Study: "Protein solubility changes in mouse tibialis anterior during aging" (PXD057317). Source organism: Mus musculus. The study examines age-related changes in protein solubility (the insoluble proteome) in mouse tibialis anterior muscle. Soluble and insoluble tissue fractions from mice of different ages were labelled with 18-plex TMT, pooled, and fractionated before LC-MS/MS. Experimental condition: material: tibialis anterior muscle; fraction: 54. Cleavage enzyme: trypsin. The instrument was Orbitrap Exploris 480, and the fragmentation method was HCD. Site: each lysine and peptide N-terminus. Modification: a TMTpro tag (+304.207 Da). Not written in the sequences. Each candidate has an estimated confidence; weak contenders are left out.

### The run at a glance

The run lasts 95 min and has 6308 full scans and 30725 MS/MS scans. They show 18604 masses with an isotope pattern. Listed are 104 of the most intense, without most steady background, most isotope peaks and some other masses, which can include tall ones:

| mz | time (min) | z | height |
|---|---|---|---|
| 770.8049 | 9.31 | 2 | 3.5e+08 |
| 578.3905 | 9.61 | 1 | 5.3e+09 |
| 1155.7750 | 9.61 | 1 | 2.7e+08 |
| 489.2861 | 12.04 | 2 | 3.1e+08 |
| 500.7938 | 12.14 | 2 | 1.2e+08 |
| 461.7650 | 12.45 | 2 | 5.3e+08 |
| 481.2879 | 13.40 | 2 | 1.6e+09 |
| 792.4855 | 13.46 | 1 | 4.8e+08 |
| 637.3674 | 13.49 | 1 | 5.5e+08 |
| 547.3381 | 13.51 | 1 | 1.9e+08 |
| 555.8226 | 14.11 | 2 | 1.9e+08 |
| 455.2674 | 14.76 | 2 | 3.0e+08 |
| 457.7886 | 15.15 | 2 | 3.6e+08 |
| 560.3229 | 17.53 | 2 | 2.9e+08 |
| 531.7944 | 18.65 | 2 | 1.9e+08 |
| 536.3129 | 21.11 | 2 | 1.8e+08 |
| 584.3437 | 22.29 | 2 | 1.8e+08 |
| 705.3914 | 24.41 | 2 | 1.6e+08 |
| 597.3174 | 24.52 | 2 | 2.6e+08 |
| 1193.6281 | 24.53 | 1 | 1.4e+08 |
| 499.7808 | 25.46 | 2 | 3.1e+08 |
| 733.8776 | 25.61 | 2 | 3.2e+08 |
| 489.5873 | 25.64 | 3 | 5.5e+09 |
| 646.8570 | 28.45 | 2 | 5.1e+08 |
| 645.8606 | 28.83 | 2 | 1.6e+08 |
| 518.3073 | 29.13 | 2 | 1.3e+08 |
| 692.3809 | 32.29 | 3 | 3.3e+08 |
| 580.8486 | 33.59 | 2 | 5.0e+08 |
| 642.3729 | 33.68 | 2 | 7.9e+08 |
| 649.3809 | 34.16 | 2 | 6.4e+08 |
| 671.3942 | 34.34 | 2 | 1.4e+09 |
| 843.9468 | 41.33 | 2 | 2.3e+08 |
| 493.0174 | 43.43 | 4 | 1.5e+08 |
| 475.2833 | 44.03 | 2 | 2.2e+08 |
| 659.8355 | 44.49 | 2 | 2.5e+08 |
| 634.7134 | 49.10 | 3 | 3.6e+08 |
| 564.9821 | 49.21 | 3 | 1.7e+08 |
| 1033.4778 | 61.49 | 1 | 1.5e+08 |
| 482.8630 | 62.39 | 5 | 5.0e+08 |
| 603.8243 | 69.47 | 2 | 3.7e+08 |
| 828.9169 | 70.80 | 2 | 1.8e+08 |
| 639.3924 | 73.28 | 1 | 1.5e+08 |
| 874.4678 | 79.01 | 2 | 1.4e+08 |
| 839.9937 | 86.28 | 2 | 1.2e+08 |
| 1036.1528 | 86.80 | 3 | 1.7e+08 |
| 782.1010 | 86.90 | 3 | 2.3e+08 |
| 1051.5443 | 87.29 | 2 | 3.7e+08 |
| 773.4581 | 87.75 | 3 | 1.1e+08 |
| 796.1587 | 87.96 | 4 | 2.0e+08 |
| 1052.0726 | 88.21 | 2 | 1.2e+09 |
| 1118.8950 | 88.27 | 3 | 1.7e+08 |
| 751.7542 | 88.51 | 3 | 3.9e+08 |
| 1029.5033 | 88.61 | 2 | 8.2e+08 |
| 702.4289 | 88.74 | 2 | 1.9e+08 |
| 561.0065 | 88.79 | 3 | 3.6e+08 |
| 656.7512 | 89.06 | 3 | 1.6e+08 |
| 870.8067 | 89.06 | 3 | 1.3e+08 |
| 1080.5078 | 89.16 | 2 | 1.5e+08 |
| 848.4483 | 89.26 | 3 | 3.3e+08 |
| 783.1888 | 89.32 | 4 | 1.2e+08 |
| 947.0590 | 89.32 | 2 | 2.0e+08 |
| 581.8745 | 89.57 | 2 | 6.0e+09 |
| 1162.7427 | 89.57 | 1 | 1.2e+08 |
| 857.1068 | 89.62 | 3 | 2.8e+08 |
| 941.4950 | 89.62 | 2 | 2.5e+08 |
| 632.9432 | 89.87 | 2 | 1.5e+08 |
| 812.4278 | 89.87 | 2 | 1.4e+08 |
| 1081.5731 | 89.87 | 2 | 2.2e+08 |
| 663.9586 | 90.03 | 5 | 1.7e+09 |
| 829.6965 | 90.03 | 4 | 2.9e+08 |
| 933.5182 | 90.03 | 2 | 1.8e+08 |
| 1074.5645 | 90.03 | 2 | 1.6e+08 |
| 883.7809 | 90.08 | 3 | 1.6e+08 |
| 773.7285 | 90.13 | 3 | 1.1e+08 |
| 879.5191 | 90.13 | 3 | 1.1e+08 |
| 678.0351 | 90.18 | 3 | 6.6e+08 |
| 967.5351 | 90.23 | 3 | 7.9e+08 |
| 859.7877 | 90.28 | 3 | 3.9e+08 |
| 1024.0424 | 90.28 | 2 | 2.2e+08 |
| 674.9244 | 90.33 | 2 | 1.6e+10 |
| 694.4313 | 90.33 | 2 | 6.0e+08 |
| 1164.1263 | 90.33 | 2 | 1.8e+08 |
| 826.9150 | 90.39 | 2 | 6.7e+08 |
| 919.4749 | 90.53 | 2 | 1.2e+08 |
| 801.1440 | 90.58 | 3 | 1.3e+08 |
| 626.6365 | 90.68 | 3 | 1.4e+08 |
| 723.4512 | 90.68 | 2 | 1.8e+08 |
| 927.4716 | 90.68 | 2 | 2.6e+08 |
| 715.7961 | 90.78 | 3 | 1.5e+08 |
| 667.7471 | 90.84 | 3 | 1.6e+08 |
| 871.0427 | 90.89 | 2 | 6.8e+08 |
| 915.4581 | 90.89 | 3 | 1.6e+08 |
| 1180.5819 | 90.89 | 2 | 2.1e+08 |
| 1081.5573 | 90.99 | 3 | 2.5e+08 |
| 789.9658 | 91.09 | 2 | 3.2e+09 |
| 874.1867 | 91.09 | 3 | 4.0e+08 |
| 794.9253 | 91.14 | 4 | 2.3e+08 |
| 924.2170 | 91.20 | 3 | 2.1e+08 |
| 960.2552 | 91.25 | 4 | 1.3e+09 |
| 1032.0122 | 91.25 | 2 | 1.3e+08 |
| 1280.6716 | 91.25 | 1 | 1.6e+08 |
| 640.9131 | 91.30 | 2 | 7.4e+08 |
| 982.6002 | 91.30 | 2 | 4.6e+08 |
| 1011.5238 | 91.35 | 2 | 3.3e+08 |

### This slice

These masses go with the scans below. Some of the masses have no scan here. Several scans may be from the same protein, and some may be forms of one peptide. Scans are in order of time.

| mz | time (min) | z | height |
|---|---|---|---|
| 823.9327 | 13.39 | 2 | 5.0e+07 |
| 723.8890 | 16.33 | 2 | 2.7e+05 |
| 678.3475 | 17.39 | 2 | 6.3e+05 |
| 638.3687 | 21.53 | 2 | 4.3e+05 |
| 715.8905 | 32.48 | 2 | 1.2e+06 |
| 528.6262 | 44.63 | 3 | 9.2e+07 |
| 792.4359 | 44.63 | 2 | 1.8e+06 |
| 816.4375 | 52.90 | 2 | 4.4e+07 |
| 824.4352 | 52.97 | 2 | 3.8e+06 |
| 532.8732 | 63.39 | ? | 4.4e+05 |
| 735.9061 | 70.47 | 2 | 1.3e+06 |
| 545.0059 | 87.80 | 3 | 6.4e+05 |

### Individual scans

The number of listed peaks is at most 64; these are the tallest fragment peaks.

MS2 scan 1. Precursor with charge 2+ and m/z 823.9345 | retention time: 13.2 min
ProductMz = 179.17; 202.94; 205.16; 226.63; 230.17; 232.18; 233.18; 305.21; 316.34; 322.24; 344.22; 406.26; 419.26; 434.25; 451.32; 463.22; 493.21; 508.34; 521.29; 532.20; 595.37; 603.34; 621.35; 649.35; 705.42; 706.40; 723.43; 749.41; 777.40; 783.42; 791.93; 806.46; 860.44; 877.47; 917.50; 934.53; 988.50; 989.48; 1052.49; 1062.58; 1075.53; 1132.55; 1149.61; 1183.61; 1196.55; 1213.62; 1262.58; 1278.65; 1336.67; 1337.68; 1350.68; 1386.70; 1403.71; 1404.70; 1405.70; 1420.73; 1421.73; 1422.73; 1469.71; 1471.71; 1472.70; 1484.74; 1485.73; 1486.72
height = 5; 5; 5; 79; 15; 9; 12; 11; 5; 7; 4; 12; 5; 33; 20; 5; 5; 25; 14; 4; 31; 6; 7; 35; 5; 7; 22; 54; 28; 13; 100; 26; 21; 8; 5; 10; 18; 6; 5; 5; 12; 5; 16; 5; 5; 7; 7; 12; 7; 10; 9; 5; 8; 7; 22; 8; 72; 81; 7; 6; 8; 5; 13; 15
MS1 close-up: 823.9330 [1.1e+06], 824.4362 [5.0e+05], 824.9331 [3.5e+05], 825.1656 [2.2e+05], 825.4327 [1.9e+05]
Marked peaks:
tag ion 305.21
a1 406.26
b1 434.25
y1 451.32
y2 508.34
b2 521.29
y3 595.37
a3 621.35
b3 649.35
y4-H2O 705.42
y4-NH3 706.40
y4 723.43
a4 749.41
b4 777.40
precursor-CH4SO++ 791.93
y5-CH4SO 806.46
b5-CH4SO 860.44
y6-CH4SO 934.53
b6-CH4SO 988.50
b6 1052.49
y7-CH4SO 1062.58
b7-CH4SO 1075.53
b8-CH4SO 1132.55
y8-CH4SO 1149.61
b8 1196.55
y8 1213.62
Best candidate: ESQQM[Oxidation]QSGK, probability 99%
Source protein: Nebulin (Neb, A0A571BF58)

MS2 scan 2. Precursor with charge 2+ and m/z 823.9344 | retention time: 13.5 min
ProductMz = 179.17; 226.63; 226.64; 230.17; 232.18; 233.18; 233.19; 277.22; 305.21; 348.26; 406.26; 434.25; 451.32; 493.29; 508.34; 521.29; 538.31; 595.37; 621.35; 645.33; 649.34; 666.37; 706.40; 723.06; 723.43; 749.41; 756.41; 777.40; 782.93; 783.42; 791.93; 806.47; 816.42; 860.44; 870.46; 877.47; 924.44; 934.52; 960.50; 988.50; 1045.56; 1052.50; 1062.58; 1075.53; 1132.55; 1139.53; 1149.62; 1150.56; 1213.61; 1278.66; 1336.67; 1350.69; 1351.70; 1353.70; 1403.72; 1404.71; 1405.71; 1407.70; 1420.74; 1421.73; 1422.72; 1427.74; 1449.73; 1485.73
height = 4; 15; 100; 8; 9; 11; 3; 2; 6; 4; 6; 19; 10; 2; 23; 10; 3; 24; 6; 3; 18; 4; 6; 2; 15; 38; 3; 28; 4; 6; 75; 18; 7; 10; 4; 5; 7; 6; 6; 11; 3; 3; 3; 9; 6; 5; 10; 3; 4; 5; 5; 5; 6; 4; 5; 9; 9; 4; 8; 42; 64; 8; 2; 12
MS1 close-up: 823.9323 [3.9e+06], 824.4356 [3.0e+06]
Same precursor as scan 1 and at about the same time. Shared peaks include that scan's b3, b4, b6, y1, y2, y3, y4 and y8.
Marked peaks:
tag ion 305.21
a1 406.26
b1 434.25
y1 451.32
a2 493.29
y2 508.34
b2 521.29
y3 595.37
a3 621.35
b3 649.34
y4-NH3 706.40
y4 723.43
a4 749.41
b4 777.40
precursor-CH4SO++ 791.93
y5-CH4SO 806.47
b5-CH4SO 860.44
y5 870.46
b5 924.44
y6-CH4SO 934.52
b6-CH4SO 988.50
b6 1052.50
y7-CH4SO 1062.58
b7-CH4SO 1075.53
b8-CH4SO 1132.55
b7 1139.53
y8-CH4SO 1149.62
y8 1213.61
Best candidate: ESQQM[Oxidation]QSGK, probability 99%
Source protein: Nebulin (Neb, A0A571BF58)

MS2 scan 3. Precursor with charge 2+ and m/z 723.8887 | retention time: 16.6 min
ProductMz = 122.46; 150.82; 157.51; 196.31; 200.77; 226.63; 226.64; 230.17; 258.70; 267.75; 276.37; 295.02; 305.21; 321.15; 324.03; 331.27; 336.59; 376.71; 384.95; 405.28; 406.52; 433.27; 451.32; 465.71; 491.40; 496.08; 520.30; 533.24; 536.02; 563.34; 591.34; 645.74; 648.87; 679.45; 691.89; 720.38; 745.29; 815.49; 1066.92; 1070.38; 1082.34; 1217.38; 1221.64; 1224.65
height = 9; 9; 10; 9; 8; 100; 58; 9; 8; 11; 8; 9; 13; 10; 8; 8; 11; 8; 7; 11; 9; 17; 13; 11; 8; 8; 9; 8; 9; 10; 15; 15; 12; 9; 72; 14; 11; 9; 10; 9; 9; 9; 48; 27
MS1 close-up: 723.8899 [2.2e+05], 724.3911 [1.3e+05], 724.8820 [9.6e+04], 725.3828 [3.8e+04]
Marked peaks:
tag ion 305.21
a1 405.28
b1 433.27
y1 451.32
b2 520.30
a3 563.34
b3 591.34
precursor-CH4SO++ 691.89
b4 720.38
Best candidate: QSAEM[Oxidation]EK, probability 90%
Source protein: Nebulin (Neb, A0A571BF58)

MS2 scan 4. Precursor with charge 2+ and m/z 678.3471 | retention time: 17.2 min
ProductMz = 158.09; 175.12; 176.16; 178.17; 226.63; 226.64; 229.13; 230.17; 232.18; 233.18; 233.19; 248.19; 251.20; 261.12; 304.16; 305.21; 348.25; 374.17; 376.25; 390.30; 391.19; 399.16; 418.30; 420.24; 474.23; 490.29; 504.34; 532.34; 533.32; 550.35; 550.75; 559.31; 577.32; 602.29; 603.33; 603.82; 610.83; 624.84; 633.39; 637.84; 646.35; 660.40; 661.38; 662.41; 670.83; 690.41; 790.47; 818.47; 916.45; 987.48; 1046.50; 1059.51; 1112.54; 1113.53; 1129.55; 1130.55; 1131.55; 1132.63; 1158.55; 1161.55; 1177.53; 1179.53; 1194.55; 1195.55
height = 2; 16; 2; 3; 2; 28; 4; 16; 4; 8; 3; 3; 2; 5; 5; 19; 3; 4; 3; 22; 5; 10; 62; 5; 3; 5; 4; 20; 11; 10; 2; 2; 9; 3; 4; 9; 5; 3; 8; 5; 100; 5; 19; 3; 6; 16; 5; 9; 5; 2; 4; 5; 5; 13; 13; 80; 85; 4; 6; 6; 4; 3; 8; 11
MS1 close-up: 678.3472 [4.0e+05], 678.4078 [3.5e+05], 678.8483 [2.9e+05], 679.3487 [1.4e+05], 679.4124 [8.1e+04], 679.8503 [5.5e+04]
Marked peaks:
y1-NH3 158.09
y1 175.12
y2 304.16
tag ion 305.21
a1 348.25
y3-NH3 374.17
b1 376.25
y3 391.19
y4-CH4SO 474.23
b2 490.29
b3-H2O 559.31
b3 577.32
y5-CH4SO 602.29
precursor-CH4SO++ 646.35
a4 662.41
b4 690.41
a5 790.47
b5 818.47
y8-CH4SO 916.45
Best candidate: ANSLQM[Oxidation]SER, probability 90%
Source protein: Nebulin (Neb, A0A571BF58)

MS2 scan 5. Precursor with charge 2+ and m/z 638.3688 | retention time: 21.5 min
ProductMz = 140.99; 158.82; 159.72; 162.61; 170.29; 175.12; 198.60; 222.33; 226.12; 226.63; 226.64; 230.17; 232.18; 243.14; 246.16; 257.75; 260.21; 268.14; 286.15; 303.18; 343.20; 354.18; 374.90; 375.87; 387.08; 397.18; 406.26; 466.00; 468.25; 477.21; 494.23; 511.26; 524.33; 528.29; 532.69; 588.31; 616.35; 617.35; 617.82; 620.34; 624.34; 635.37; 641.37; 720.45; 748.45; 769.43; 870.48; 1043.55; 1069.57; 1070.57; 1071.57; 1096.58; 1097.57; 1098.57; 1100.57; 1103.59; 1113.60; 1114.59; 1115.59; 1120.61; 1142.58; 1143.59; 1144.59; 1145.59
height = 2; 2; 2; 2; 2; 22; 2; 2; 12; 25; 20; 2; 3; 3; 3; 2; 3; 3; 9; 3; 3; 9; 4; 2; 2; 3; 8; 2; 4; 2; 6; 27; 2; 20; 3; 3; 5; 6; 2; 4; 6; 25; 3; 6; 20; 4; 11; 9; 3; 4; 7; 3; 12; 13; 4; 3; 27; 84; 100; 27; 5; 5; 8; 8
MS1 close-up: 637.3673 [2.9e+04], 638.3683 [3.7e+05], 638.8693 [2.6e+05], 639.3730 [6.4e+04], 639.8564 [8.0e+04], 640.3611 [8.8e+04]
Marked peaks:
y1 175.12
y2-NH3 286.15
y2 303.18
internal TQL 343.20
internal PQQ 354.18
b1 406.26
y4-NH3 511.26
y4 528.29
b3-H2O 617.35
y5-NH3 624.34
b3 635.37
y5 641.37
a4 720.45
b4 748.45
y6 769.43
y7 870.48
Best candidate: TTQLPQQR, probability 99%
Source protein: Nebulin (Neb, A0A571BF58)

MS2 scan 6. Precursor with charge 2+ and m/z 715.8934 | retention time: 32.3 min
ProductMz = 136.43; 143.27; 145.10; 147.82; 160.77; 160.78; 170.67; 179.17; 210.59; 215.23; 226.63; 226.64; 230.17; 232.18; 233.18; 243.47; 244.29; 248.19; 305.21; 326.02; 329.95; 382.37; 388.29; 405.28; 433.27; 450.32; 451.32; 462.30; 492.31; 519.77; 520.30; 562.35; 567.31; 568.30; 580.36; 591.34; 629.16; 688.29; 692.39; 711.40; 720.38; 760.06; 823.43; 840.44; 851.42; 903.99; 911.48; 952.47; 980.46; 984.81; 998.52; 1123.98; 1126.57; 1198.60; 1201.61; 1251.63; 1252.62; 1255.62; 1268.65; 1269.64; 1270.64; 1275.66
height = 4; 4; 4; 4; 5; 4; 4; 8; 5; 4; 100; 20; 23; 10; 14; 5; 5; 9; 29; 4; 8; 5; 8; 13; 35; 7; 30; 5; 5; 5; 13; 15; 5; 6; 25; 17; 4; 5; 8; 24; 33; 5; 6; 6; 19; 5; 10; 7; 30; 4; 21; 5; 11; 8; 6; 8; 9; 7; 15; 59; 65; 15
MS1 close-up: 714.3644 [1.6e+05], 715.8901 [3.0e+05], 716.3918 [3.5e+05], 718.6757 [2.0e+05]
Compared with scan 3, the neutral mass is about 15.99 Da lighter. Shared peaks include scan 3's b1, b2, b3, b4 and y1.
Marked peaks:
tag ion 305.21
a1 405.28
b1 433.27
y1 451.32
a2 492.31
b2 520.30
y2-H2O 562.35
y2 580.36
b3 591.34
a4 692.39
y3 711.40
b4 720.38
a5 823.43
y4 840.44
b5 851.42
y5 911.48
a6 952.47
b6 980.46
y6 998.52
Best candidate: QSAEMEK, probability 99%
Source protein: Nebulin (Neb, A0A571BF58)

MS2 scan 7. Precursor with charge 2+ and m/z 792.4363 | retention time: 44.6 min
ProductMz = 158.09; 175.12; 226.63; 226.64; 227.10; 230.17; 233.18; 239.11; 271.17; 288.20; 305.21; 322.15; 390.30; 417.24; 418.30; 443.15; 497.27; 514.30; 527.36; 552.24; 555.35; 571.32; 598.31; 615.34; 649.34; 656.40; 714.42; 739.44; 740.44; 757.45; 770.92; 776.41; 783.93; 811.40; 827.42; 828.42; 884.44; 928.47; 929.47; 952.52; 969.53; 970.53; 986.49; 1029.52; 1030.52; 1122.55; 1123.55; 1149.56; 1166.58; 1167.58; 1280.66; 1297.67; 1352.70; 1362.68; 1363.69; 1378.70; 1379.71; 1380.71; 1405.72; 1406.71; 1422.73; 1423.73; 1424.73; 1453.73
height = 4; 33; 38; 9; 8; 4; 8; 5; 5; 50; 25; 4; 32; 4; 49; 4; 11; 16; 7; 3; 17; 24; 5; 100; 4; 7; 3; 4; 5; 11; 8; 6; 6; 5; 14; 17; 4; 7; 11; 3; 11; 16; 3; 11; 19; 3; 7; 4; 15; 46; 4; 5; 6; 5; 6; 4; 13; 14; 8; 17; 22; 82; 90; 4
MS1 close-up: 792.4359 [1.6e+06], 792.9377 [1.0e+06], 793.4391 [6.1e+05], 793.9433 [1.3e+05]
Marked peaks:
y1-NH3 158.09
y1 175.12
internal PE 227.10
internal HT 239.11
y2-NH3 271.17
y2 288.20
tag ion 305.21
a1 390.30
y3 417.24
b1 418.30
y4-NH3 497.27
y4 514.30
a2 527.36
b2 555.35
y5-NH3 598.31
y5 615.34
b3 656.40
b4-H2O 739.44
b4 757.45
y7 827.42
y8 928.47
b6 969.53
y9 1029.52
y10-NH3 1149.56
y10 1166.58
Best candidate: IHTTPDTPEIR, probability 99%
Source protein: Nebulin (Neb, A0A571BF58)

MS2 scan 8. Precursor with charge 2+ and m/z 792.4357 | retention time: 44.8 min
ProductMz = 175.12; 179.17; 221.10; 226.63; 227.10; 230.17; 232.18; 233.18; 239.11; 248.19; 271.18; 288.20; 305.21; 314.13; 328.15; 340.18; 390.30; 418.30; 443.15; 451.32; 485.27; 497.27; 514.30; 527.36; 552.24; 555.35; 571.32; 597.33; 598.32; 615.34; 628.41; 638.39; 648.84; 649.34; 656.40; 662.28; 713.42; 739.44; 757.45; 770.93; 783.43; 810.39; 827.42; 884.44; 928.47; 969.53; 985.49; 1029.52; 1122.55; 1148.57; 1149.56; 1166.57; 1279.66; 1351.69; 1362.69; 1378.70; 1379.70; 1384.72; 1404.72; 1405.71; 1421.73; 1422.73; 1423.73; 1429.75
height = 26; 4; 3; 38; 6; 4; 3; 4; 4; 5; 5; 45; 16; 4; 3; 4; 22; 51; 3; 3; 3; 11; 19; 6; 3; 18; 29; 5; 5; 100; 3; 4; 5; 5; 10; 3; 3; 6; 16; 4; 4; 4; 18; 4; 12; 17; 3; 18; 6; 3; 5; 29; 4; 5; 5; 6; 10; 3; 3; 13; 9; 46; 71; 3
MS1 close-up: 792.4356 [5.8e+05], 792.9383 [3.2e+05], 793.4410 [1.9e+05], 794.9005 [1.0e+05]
The same precursor as scan 7 and at about the same time. Shared peaks include that scan's y1, y2, y4, y5, y7, y8, y9 and y10.
Marked peaks:
y1 175.12
internal HT-H2O 221.10
internal PE 227.10
internal HT 239.11
y2-NH3 271.18
y2 288.20
tag ion 305.21
internal TPD 314.13
internal TPE 328.15
internal PEI 340.18
a1 390.30
b1 418.30
b6++ 485.27
y4-NH3 497.27
y4 514.30
a2 527.36
b2 555.35
y5-H2O 597.33
y5-NH3 598.32
y5 615.34
a3 628.41
b3-H2O 638.39
b9++ 648.84
b9++ iso1 649.34
b3 656.40
b4-H2O 739.44
b4 757.45
precursor-H2O++ 783.43
y7-NH3 810.39
y7 827.42
y8 928.47
b6 969.53
y9 1029.52
y10-H2O 1148.57
y10-NH3 1149.56
y10 1166.57
Best candidate: IHTTPDTPEIR, probability 99%
Source protein: Nebulin (Neb, A0A571BF58)

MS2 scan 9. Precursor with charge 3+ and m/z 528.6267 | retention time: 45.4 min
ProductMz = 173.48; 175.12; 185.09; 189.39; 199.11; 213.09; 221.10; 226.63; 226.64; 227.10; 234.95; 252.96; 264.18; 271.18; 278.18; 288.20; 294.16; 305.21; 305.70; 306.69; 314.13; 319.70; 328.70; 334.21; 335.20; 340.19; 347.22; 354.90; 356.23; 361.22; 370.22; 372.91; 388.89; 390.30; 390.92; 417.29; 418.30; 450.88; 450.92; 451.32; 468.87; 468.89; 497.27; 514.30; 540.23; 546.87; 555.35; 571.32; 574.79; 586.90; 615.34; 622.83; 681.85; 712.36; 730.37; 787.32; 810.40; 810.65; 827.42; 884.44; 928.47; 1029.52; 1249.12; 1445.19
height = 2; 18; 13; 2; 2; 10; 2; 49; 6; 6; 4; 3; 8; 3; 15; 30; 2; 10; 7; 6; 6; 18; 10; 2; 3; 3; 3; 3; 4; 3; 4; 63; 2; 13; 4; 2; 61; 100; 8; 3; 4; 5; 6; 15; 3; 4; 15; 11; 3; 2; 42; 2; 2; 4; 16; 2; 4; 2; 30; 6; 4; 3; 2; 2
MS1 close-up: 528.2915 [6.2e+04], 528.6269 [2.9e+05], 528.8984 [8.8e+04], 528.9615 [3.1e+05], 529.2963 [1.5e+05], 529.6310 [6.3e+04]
The same neutral mass as scan 7, in a different charge state. Recurring here: scan 7's b2, y1, y2, y4, y5, y7, y8 and y9.
Marked peaks:
y1 175.12
internal PD-CO 185.09
internal TP 199.11
internal PD 213.09
internal PE 227.10
y2-NH3 271.18
b2++ 278.18
y2 288.20
tag ion 305.21
internal TPD 314.13
b3-H2O++ 319.70
b3++ 328.70
internal PEI 340.19
b4-H2O++ 370.22
a1 390.30
b1 418.30
y4-NH3 497.27
y4 514.30
internal PDTPE 540.23
b2 555.35
y10-H2O++ 574.79
y5 615.34
y6-H2O 712.36
y6 730.37
y7-NH3 810.40
y7 827.42
y8 928.47
y9 1029.52
Best candidate: IHTTPDTPEIR, probability 99%
Source protein: Nebulin (Neb, A0A571BF58)

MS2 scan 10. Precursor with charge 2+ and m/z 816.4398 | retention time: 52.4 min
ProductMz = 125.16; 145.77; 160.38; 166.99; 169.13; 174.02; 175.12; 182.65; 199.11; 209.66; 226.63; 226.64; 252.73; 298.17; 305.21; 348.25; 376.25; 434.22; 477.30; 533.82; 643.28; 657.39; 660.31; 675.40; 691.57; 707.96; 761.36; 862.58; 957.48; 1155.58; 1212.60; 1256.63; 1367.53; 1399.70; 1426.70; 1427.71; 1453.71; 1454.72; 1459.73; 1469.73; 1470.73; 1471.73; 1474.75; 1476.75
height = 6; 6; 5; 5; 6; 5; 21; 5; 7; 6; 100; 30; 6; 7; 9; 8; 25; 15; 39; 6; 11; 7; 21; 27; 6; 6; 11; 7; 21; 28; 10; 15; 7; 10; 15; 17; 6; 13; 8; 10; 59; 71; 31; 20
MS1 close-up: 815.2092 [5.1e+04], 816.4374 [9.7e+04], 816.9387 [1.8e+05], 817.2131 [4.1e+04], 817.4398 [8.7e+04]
Marked peaks:
y1 175.12
internal TPV 298.17
tag ion 305.21
a1 348.25
b1 376.25
y3 434.22
b2 477.30
y5-NH3 643.28
b4-H2O 657.39
y5 660.31
b4 675.40
y6 761.36
y8 957.48
y10 1155.58
y11 1256.63
Best candidate: ATPTPVTPEMQR, probability 99%
Source protein: Nebulin (Neb, A0A571BF58)

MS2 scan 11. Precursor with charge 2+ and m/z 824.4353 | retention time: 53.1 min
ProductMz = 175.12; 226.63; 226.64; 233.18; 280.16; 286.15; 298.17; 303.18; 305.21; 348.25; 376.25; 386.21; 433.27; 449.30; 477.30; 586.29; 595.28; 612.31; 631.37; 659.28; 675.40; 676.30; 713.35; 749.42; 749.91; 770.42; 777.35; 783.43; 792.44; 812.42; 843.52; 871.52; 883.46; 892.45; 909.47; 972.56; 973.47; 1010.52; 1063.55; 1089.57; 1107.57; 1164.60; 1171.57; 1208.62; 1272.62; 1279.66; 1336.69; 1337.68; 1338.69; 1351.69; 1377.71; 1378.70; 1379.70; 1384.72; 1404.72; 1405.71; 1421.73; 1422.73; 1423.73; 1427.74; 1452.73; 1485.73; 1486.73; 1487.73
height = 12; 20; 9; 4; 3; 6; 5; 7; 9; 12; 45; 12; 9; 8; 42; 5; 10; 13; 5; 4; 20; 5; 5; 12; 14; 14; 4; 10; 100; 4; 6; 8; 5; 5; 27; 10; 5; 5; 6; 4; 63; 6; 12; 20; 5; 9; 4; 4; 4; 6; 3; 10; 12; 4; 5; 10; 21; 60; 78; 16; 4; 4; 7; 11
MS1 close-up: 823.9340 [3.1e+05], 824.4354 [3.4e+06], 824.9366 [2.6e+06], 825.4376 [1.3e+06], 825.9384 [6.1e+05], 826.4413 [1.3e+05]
Compared with scan 10, the neutral mass is about 15.99 Da heavier. Shared peaks include that scan's b1, b2, b4 and y1. Moved by the same mass: that scan's y5 to 676.30, y6 to 777.35, y8 to 973.47, y10 to 1171.57, y11 to 1272.62.
Marked peaks:
y1 175.12
internal TPV-H2O 280.16
y2-NH3 286.15
internal TPV 298.17
y2 303.18
tag ion 305.21
a1 348.25
b1 376.25
y3-CH4SO 386.21
a2 449.30
b2 477.30
y10++ 586.29
y5-CH4SO 612.31
y5-NH3 659.28
b4 675.40
y5 676.30
y6-CH4SO 713.35
y6 777.35
precursor-CH4SO++ 792.44
y7-CH4SO 812.42
a6 843.52
b6 871.52
y8-CH4SO 909.47
b7 972.56
y8 973.47
y9-CH4SO 1010.52
y10-CH4SO 1107.57
y10 1171.57
y11-CH4SO 1208.62
y11 1272.62
Best candidate: ATPTPVTPEM[Oxidation]QR, probability 99%
Source protein: Nebulin (Neb, A0A571BF58)

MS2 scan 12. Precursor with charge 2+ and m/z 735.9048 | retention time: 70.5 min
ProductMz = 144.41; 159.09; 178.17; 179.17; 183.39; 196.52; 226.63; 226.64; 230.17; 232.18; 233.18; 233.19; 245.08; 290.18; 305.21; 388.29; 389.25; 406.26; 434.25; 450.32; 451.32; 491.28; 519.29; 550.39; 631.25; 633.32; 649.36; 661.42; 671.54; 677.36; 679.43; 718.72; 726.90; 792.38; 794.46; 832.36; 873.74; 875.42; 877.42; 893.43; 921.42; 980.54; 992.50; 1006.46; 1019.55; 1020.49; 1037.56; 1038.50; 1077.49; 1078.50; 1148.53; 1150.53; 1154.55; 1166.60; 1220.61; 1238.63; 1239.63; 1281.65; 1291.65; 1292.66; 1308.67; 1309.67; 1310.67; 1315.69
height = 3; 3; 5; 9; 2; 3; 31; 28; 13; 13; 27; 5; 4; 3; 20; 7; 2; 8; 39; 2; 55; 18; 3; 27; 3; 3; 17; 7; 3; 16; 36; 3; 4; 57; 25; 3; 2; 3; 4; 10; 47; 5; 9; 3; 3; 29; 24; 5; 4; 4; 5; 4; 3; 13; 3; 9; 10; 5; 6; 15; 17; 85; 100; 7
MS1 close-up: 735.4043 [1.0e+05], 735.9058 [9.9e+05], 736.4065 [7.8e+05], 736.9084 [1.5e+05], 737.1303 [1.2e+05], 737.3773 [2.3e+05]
Marked peaks:
W immonium 159.09
internal DE 245.08
tag ion 305.21
a1 406.26
b1 434.25
y1 451.32
b2 491.28
y2 550.39
a3 649.36
y3-H2O 661.42
b3 677.36
y3 679.43
precursor-H2O++ 726.90
b4 792.38
y4 794.46
a5 893.43
b5 921.42
y5 980.54
a6 992.50
y6-H2O 1019.55
b6 1020.49
y6 1037.56
Best candidate: EGWDEVK, probability 99%
Source protein: Nebulin (Neb, A0A571BF58)

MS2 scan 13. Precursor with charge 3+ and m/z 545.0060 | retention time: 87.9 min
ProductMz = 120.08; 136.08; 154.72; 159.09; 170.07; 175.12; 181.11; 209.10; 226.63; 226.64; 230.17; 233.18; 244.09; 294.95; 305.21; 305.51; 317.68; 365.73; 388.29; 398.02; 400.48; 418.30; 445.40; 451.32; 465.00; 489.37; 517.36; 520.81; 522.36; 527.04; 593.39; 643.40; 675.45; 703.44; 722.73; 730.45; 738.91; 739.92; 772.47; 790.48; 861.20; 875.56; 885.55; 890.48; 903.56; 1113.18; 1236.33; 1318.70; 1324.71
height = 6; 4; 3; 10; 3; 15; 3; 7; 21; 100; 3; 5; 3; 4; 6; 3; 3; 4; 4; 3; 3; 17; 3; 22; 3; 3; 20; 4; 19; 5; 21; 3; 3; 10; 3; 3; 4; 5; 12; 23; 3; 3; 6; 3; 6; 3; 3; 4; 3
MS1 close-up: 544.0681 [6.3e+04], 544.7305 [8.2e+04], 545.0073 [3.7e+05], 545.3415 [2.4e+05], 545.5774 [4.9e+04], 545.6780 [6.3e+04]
Marked peaks:
W immonium 159.09
internal HA-CO 181.11
internal HA 209.10
tag ion 305.21
y4++ 365.73
b1 418.30
y1 451.32
a2 489.37
b2 517.36
b6++ 520.81
y2 522.36
y3 593.39
a3 675.45
b3 703.44
y4 730.45
b4-H2O 772.47
b4 790.48
a5 875.56
b5-H2O 885.55
b5 903.56
Best candidate: LVWSIHAAK, probability 99%
Source protein: Nebulin (Neb, A0A571BF58)

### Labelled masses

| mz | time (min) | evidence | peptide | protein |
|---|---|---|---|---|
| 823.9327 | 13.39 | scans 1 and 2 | ESQQM[Oxidation]QSGK | Neb |
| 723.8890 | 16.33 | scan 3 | QSAEM[Oxidation]EK | Neb |
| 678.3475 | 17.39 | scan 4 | ANSLQM[Oxidation]SER | Neb |
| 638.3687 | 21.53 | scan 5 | TTQLPQQR | Neb |
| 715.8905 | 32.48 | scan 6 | QSAEMEK | Neb |
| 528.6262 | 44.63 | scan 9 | IHTTPDTPEIR | Neb |
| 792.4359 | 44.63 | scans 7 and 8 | IHTTPDTPEIR | Neb |
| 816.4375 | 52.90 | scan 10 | ATPTPVTPEMQR | Neb |
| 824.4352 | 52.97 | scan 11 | ATPTPVTPEM[Oxidation]QR | Neb |
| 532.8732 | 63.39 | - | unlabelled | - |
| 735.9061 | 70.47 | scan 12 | EGWDEVK | Neb |
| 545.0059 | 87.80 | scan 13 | LVWSIHAAK | Neb |

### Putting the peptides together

- Scans 1, 2, 3, 4, 5, 6, 7, 8, 9, 10, 11, 12 and 13: 8 peptides of Nebulin (Neb, A0A571BF58). These scans cover residues 4166-4174, 4270-4278, 4699-4705, 5756-5766, 6686-6694, 6810-6816, 7168-7179 and 7437-7444 of its 7523 residues.